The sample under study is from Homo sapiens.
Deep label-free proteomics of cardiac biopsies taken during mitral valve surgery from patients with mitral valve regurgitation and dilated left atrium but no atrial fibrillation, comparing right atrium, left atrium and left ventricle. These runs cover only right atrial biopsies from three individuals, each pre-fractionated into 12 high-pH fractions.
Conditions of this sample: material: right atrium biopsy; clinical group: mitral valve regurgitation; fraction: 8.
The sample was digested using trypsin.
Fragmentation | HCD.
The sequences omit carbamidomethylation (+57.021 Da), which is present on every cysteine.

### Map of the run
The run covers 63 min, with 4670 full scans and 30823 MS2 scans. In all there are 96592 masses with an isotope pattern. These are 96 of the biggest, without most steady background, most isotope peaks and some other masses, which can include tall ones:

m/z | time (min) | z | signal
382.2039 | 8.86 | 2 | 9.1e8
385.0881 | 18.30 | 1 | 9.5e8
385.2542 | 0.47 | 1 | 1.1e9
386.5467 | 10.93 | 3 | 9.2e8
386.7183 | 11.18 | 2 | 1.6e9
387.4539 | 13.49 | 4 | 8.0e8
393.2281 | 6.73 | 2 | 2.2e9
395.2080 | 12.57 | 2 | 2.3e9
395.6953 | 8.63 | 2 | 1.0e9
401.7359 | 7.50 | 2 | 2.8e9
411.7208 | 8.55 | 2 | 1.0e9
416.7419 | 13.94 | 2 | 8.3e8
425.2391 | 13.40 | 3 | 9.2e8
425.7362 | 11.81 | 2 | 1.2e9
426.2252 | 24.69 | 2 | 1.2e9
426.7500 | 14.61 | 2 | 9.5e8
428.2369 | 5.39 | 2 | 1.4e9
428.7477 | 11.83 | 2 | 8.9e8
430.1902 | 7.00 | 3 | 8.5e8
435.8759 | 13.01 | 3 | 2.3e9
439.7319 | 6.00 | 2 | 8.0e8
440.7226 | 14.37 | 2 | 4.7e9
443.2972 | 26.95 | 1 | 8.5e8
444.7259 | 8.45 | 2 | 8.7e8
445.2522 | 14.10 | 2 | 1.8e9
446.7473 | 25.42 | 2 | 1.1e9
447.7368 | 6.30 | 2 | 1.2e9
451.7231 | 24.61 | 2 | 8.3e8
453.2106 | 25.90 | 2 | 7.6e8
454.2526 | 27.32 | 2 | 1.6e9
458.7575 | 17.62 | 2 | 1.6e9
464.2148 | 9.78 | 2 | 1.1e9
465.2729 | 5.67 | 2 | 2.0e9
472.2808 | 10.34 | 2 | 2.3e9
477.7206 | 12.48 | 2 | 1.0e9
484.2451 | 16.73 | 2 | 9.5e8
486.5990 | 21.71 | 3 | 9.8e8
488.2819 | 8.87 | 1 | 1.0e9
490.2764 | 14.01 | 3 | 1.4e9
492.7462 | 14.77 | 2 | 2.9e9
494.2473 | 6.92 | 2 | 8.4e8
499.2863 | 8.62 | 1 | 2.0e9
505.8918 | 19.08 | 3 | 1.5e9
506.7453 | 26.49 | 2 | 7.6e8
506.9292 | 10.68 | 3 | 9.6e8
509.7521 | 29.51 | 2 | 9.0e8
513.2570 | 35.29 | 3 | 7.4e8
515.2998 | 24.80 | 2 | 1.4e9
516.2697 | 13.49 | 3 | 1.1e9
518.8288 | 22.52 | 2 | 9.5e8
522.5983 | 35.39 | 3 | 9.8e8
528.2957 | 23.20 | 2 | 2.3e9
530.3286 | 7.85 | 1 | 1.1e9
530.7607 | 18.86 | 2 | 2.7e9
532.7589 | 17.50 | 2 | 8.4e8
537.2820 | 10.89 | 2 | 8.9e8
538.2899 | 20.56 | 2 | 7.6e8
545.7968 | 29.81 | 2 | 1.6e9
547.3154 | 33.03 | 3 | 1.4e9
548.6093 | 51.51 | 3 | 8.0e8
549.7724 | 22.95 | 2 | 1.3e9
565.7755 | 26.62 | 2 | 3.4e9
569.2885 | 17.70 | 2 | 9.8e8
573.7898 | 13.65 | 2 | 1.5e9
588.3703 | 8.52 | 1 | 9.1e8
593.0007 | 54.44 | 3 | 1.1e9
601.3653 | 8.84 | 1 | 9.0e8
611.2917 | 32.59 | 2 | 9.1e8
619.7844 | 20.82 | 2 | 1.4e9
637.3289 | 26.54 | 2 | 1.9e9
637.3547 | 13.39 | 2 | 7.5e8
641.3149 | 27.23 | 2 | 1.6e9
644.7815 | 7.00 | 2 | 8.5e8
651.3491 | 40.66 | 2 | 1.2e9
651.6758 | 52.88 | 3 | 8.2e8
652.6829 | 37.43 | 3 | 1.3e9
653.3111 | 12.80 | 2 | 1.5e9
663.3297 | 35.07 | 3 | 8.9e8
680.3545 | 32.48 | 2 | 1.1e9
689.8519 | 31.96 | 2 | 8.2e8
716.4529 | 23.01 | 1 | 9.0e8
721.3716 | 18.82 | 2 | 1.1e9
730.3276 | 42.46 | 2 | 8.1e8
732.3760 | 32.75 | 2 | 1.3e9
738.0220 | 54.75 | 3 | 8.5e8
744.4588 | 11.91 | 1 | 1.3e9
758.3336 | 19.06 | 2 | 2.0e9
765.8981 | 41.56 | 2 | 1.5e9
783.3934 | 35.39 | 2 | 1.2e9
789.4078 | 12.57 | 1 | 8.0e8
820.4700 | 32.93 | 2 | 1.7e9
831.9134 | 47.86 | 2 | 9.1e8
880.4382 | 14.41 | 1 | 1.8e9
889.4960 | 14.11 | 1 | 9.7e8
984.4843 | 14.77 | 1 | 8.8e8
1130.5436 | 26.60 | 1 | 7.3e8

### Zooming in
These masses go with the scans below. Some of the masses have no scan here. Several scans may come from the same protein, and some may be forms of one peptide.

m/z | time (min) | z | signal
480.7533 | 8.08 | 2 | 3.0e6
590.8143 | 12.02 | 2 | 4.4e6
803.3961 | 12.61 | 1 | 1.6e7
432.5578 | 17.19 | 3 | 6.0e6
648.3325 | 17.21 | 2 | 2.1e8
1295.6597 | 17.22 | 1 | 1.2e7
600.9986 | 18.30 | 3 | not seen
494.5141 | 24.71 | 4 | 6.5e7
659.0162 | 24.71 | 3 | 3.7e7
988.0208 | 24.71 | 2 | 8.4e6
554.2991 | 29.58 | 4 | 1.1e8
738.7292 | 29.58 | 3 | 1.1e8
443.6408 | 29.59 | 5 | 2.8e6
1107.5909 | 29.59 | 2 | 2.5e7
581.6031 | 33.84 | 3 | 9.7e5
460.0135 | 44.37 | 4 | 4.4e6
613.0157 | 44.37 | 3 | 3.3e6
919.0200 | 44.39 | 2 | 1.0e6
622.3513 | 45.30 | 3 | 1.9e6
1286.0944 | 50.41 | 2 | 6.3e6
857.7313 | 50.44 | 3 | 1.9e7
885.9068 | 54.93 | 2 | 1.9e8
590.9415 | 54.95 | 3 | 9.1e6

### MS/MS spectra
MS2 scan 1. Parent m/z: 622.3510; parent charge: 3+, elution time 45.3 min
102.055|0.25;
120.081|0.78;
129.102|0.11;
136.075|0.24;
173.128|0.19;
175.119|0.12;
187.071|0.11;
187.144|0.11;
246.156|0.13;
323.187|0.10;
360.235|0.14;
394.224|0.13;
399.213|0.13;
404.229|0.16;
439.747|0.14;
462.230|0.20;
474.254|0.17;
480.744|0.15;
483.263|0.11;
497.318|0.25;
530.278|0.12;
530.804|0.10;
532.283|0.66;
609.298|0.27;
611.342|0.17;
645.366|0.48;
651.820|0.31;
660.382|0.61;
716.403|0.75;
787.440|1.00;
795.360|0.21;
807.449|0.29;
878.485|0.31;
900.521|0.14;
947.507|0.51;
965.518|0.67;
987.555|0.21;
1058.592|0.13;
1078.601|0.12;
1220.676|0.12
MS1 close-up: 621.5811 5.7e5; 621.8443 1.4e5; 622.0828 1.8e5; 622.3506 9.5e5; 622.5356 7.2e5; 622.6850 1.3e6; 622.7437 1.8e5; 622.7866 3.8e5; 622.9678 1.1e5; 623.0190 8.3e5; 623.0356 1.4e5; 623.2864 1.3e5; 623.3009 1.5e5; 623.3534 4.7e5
Suggested sequence: RVIQYFASIAAIGDRGK [99%]
Peak labels:
120.081: b2-NH3++
129.102: y1-H2O
136.075: Y immonium
323.187: y6++
360.235: y3
394.224: y8++
404.229: b6++
439.747: b7++
474.254: b8-H2O++
483.263: b8++
497.318: b4
530.804: b9-H2O++
532.283: y5
645.366: y6
660.382: b5
716.403: y7
787.440: y8
807.449: b6
878.485: b7
900.521: y9
947.507: b8-H2O
965.518: b8
987.555: y10
1058.592: y11
1078.601: b9
1220.676: b11

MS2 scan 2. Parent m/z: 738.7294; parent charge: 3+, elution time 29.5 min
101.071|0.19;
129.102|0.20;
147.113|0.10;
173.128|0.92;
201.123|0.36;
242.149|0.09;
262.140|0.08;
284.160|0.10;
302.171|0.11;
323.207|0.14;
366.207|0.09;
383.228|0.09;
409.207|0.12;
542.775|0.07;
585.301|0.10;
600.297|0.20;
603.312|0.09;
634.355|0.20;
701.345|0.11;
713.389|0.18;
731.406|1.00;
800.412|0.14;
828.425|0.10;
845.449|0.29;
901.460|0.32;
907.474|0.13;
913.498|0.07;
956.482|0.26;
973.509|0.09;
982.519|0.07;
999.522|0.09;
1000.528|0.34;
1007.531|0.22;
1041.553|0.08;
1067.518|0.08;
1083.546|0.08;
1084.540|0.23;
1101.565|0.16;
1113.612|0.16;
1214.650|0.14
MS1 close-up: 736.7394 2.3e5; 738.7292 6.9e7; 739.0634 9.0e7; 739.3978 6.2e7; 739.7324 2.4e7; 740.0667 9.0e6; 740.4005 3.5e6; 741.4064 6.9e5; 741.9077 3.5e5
Suggested sequence: TVTVKEDQVLQQNPPKFDK [99%]
Peak labels:
101.071: Q immonium
129.102: y1-H2O
147.113: y1
173.128: a2
201.123: b2
242.149: internal LQ
262.140: y2
284.160: b3-H2O
302.171: b3
323.207: internal PPK
366.207: y6++
383.228: b4-H2O
409.207: y3
542.775: y9-NH3++
585.301: internal PPKFD
634.355: y5
731.406: y6
828.425: y7-NH3
845.449: y7
901.460: b8
907.474: y15++
956.482: y8-NH3
973.509: y8
982.519: b9-H2O
1000.528: b9
1007.531: y17++
1083.546: y9-H2O
1084.540: y9-NH3
1101.565: y9
1113.612: b10
1214.650: y10

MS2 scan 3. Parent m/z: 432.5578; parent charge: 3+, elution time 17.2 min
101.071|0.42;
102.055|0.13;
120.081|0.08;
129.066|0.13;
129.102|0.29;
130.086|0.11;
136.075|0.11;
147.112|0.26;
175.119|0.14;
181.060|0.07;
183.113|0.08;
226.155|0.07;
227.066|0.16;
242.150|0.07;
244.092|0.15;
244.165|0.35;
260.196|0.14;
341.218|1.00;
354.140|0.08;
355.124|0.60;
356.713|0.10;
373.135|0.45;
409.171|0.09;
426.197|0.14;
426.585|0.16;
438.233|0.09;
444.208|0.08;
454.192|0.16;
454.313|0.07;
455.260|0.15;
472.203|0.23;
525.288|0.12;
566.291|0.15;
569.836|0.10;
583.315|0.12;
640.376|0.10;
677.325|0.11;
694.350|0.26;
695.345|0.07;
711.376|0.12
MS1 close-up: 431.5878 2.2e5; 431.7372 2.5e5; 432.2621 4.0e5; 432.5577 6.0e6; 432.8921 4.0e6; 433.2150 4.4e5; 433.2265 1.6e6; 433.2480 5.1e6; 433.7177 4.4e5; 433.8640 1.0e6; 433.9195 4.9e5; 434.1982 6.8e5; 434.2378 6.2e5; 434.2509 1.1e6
Suggested sequence: EDQVLQQNPPK [99%]
Peak labels:
101.071: Q immonium
102.055: a1
129.102: y1-H2O
130.086: y1-NH3
147.112: y1
226.155: y2-H2O
227.066: b2-H2O
242.150: internal LQ
244.092: internal DQ
244.165: y2
341.218: y3
355.124: b3-H2O
373.135: b3
438.233: y4-NH3
444.208: a4
454.192: b4-H2O
455.260: y4
472.203: b4
566.291: y5-NH3
583.315: y5
694.350: y6-NH3
711.376: y6

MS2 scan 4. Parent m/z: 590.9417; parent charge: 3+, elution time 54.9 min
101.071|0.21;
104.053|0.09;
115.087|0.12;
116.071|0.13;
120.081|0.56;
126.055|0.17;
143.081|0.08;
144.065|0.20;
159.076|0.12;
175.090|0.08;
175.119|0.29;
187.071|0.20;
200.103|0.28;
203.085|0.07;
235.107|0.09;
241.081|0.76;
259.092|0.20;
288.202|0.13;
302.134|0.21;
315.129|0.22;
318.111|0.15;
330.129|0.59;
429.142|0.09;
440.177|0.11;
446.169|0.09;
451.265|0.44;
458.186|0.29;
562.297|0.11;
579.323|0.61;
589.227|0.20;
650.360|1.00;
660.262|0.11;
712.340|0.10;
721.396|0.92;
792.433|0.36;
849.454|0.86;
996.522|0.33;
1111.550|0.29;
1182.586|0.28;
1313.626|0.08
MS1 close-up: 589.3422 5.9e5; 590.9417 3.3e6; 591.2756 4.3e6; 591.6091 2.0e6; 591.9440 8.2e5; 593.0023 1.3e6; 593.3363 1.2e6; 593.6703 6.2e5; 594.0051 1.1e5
Suggested sequence: [Acetyl]-TDAQMADFGAAAQYLR [99%]
Peak labels:
101.071: Q immonium
104.053: M immonium
115.087: internal AA-CO
116.071: a1
120.081: F immonium
143.081: internal AA
144.065: b1
159.076: internal DA-CO
175.090: internal MA-CO
175.119: y1
187.071: internal DA
200.103: internal AQ
203.085: internal MA
241.081: b2-H2O
259.092: b2
288.202: y2
302.134: a3
315.129: internal DAQ
318.111: internal MAD
330.129: b3
440.177: b4-H2O
446.169: internal DAQM
451.265: y3
458.186: b4
562.297: y4-NH3
579.323: y4
589.227: b5
650.360: y5
660.262: b6
712.340: y13-H2O++
721.396: y6
792.433: y7
849.454: y8
996.522: y9
1111.550: y10
1182.586: y11
1313.626: y12

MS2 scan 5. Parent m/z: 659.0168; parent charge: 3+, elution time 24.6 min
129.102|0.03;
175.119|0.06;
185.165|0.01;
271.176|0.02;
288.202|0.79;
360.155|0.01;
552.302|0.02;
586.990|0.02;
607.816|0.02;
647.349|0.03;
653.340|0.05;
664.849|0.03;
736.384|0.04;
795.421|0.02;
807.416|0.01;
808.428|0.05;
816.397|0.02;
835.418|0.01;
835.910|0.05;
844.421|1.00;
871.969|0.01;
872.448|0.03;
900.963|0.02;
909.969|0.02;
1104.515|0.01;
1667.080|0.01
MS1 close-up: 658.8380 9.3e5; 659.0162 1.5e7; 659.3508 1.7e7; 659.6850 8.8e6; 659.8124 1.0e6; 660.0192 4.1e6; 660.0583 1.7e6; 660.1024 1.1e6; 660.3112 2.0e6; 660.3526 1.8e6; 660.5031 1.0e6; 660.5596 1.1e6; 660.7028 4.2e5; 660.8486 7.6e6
Suggested sequence: SEKERLEAQTRPFDIR [90%]
Peak labels:
175.119: y1
271.176: y2-NH3
288.202: y2
360.155: internal PFD
552.302: y9++
586.990: y14+++
607.816: y10-H2O++
647.349: y5
653.340: p-NH3+++
664.849: b11++
807.416: y13-NH3++
835.418: b14-H2O++
835.910: b14-NH3++
844.421: b14++
872.448: b7
900.963: b15++

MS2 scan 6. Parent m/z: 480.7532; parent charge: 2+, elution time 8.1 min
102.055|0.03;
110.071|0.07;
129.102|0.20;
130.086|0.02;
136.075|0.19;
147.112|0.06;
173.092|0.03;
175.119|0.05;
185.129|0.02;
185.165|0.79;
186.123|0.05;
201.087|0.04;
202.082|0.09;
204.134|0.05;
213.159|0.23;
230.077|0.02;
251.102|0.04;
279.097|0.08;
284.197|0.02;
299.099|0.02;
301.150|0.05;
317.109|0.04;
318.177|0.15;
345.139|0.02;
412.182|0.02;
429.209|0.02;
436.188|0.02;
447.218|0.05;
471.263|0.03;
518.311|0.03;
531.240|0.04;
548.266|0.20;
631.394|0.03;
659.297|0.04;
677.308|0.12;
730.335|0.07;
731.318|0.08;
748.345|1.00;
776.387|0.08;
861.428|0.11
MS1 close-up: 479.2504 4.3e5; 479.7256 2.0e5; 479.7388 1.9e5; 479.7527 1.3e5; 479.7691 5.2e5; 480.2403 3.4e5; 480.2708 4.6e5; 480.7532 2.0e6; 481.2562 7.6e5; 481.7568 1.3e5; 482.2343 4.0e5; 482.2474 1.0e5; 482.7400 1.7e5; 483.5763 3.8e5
Suggested sequence: VIAETENGK [99%]
Peak labels:
102.055: E immonium
129.102: y1-H2O
130.086: y1-NH3
147.112: y1
173.092: internal AE-CO
185.129: internal IA
185.165: a2
186.123: y2-H2O
201.087: internal AE
204.134: y2
213.159: b2
284.197: b3
301.150: y3-NH3
318.177: y3
345.139: internal TEN
429.209: y4-H2O
447.218: y4
531.240: y5-NH3
548.266: y5
659.297: y6-H2O
677.308: y6
730.335: y7-H2O
731.318: y7-NH3
748.345: y7
861.428: y8

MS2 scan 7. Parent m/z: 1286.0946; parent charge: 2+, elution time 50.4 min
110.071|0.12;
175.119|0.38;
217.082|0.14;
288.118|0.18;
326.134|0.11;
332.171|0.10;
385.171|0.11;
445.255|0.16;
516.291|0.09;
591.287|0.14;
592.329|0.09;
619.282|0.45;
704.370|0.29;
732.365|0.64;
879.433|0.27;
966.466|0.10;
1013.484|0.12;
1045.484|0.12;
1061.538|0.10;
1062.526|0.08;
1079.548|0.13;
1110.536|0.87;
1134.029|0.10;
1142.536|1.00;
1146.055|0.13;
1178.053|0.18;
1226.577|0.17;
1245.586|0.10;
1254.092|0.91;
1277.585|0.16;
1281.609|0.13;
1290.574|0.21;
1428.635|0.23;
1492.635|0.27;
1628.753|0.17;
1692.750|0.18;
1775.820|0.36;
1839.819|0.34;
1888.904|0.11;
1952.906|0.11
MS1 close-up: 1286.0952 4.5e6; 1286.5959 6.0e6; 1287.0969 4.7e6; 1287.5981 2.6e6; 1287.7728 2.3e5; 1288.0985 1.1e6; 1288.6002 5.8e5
Suggested sequence: SEAPPHIFSISDNAYQYM[Oxidation]LTDR [99%]
Peak labels:
110.071: H immonium
175.119: y1
217.082: b2
288.118: b3
332.171: internal PPH
385.171: b4
445.255: internal PPHI
591.287: a6
619.282: b6
704.370: a7
732.365: b7
879.433: b8
966.466: b9
1013.484: y17-CH4SO++
1045.484: y17++
1061.538: b10-H2O
1079.548: b10
1110.536: y19-CH4SO++
1134.029: y19-NH3++
1142.536: y19++
1146.055: y20-CH4SO++
1178.053: y20++
1226.577: y10-CH4SO
1254.092: p-CH4SO++
1277.585: p-NH3++
1281.609: b12
1290.574: y10
1428.635: y12-CH4SO
1492.635: y12
1628.753: y14-CH4SO
1692.750: y14
1775.820: y15-CH4SO
1839.819: y15
1888.904: y16-CH4SO
1952.906: y16

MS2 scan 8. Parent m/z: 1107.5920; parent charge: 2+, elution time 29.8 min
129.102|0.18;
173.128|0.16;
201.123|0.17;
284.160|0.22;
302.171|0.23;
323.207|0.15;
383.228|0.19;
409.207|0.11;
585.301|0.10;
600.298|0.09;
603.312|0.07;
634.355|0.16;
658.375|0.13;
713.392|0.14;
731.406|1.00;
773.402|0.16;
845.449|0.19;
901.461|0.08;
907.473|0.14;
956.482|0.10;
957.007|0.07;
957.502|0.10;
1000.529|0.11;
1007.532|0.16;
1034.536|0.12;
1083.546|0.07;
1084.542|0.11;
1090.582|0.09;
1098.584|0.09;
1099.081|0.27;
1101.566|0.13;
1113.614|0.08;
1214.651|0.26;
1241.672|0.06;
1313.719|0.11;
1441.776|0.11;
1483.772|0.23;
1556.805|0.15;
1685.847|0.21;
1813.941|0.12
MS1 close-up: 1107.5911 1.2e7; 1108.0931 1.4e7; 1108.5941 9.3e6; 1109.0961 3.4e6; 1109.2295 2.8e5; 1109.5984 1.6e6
The same neutral mass as scan 2, in a different charge state and at about the same time. The peaks in common include that scan's y3, y5, y6, y7, y9, y10, y15++ and y17++.
Suggested sequence: TVTVKEDQVLQQNPPKFDK [99%]
Peak labels:
129.102: y1-H2O
173.128: a2
201.123: b2
284.160: b3-H2O
302.171: b3
323.207: internal PPK
383.228: b4-H2O
409.207: y3
585.301: internal PPKFD
634.355: y5
658.375: b6
713.392: y6-H2O
731.406: y6
773.402: b7
845.449: y7
901.461: b8
907.473: y15++
956.482: y8-NH3
957.007: y16++
957.502: y16++ 13C
1000.529: b9
1007.532: y17++
1034.536: b18++
1084.542: y9-NH3
1098.584: p-H2O++
1099.081: p-NH3++
1101.566: y9
1113.614: b10
1214.651: y10
1241.672: b11
1313.719: y11
1441.776: y12
1483.772: b13
1556.805: y13
1685.847: y14
1813.941: y15

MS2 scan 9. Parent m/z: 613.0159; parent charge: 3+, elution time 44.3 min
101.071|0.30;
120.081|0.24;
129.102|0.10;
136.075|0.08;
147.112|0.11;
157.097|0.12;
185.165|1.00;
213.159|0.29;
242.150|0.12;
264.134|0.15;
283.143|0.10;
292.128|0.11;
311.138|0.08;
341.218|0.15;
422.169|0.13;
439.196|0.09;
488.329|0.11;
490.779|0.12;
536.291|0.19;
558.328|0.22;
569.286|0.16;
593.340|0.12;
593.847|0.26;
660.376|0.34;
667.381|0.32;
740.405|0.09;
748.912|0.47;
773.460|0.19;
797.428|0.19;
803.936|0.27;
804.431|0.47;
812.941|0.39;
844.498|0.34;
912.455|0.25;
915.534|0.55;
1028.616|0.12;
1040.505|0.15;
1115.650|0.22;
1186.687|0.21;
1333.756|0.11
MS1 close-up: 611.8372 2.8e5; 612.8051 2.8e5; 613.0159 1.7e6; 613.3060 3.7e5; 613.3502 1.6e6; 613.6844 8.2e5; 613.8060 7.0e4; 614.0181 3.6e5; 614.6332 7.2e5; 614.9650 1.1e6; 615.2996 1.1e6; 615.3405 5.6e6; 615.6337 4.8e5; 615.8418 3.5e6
Suggested sequence: VIQYFASIAAIGDRGKK [99%]
Peak labels:
101.071: Q immonium
120.081: F immonium
129.102: y1-H2O
136.075: Y immonium
147.112: y1
185.165: a2
213.159: b2
242.150: internal IQ
264.134: internal QY-CO
283.143: internal YF-CO
292.128: internal QY
311.138: internal YF
341.218: b3
439.196: internal QYF
488.329: y4
558.328: y11++
593.847: y12++
660.376: y6
667.381: y13++
740.405: y14-NH3++
748.912: y14++
773.460: y7
803.936: y15-H2O++
804.431: y15-NH3++
812.941: y15++
844.498: y8
915.534: y9
1028.616: y10
1115.650: y11
1186.687: y12
1333.756: y13

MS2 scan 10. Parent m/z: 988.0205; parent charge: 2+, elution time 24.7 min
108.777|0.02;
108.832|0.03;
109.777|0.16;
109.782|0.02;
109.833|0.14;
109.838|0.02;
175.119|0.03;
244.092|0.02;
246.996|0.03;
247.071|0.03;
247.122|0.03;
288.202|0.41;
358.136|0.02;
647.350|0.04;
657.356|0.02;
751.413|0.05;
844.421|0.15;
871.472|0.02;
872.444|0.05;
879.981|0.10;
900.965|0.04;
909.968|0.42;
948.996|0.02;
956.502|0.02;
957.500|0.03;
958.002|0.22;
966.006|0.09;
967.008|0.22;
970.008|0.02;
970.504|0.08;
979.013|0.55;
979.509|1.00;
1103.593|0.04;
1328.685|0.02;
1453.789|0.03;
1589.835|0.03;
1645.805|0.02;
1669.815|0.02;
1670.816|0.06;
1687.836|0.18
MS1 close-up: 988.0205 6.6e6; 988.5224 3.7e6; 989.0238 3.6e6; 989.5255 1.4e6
The same neutral mass as scan 5, at another charge and at about the same time. The peaks in common include that scan's b7, b14++, b15++, y1, y2 and y5.
Suggested sequence: SEKERLEAQTRPFDIR [90%]
Peak labels:
175.119: y1
288.202: y2
647.350: y5
751.413: y12++
844.421: b14++
871.472: y14-NH3++
872.444: b7
879.981: y14++
900.965: b15++
979.013: p-H2O++
979.509: p-NH3++
1103.593: y9
1328.685: b11
1669.815: b14-H2O
1670.816: b14-NH3
1687.836: b14

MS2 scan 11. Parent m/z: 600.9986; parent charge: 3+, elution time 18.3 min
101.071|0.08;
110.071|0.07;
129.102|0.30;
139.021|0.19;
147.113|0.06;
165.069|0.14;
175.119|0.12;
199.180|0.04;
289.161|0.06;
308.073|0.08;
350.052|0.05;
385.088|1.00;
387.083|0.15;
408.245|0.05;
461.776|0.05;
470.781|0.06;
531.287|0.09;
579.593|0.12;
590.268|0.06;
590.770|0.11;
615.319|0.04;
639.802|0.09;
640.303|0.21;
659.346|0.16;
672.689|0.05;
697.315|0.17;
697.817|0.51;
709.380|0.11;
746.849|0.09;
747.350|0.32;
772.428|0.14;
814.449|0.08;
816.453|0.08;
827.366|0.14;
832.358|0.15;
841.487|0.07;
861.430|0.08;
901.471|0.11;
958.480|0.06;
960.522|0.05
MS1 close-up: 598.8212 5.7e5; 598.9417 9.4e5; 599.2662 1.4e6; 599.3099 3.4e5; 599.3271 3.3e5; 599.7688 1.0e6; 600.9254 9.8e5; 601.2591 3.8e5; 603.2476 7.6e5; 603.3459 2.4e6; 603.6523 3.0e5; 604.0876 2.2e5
Suggested sequence: ILSREGGKVIAETENGK [60%]
Peak labels:
129.102: y1-H2O
147.113: y1
199.180: a2
461.776: b9-H2O++
470.781: b9++
841.487: b8
861.430: y8

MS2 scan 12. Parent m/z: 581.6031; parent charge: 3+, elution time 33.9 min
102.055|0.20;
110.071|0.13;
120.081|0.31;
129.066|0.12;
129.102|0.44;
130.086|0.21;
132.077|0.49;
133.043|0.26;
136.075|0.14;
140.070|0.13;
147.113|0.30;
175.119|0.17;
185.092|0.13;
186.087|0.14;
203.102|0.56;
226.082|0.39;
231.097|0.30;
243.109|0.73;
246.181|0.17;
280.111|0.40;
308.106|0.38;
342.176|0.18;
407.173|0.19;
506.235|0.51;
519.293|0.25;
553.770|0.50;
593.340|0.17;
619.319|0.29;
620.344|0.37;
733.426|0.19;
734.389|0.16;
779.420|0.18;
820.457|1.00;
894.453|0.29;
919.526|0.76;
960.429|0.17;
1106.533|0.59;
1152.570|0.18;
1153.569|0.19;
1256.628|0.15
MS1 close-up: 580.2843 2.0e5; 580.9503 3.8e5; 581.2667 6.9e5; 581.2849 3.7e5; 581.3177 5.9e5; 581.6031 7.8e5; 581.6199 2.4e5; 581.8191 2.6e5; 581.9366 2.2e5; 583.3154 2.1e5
Suggested sequence: TECFVPDDKEEFVK [90%]
Peak labels:
102.055: E immonium
120.081: F immonium
129.102: y1-H2O
130.086: y1-NH3
133.043: C(cam) immonium
147.113: y1
203.102: a2
231.097: b2
246.181: y2
407.173: internal CFV
553.770: y9++
894.453: y7
1106.533: y9
Likely also present: NQVSLTCLVK (2+), giving b2 243.109, b3 342.176, y4 519.293, y5 620.344, y6 733.426, y7 820.457, y8 919.526

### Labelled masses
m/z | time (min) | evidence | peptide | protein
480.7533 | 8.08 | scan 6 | VIAETENGK | MYH6
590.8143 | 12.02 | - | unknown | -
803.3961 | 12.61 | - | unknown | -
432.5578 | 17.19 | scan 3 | EDQVLQQNPPK | MYH6
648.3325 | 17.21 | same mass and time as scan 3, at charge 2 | EDQVLQQNPPK | MYH6
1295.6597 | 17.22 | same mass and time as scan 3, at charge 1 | EDQVLQQNPPK | MYH6
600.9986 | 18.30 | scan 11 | ILSREGGKVIAETENGK (uncertain) | MYH6, if the peptide is right
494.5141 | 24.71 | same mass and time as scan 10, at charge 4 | SEKERLEAQTRPFDIR | MYH6
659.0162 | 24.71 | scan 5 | SEKERLEAQTRPFDIR | MYH6
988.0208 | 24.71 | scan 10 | SEKERLEAQTRPFDIR | MYH6
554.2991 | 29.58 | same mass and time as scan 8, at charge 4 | TVTVKEDQVLQQNPPKFDK | MYH6
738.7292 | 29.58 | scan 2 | TVTVKEDQVLQQNPPKFDK | MYH6
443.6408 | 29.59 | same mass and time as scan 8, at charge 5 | TVTVKEDQVLQQNPPKFDK | MYH6
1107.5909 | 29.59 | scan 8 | TVTVKEDQVLQQNPPKFDK | MYH6
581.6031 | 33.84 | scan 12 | TECFVPDDKEEFVK | MYH6
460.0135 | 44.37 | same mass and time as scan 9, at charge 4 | VIQYFASIAAIGDRGKK | MYH6
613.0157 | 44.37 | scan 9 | VIQYFASIAAIGDRGKK | MYH6
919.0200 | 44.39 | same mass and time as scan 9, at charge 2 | VIQYFASIAAIGDRGKK | MYH6
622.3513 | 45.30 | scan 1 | RVIQYFASIAAIGDRGK | MYH6
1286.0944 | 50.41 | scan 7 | SEAPPHIFSISDNAYQYM[Oxidation]LTDR | MYH6 (or a close relative)
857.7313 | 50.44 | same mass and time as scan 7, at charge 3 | SEAPPHIFSISDNAYQYM[Oxidation]LTDR | MYH6 (or a close relative)
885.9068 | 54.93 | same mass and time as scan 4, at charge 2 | [Acetyl]-TDAQMADFGAAAQYLR | MYH6
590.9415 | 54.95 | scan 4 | [Acetyl]-TDAQMADFGAAAQYLR | MYH6

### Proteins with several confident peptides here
- Scans 1, 2, 3, 4, 5, 6, 7, 8, 9, 10 and 12: 9 peptides of Myosin-6 (MYH6, P13533). These scans cover residues 2-17, 19-48, 59-86, 148-169 and 190-207 of its 1939 residues. 1 of the peptides could also come from a close relative. Scan 11 may belong here too.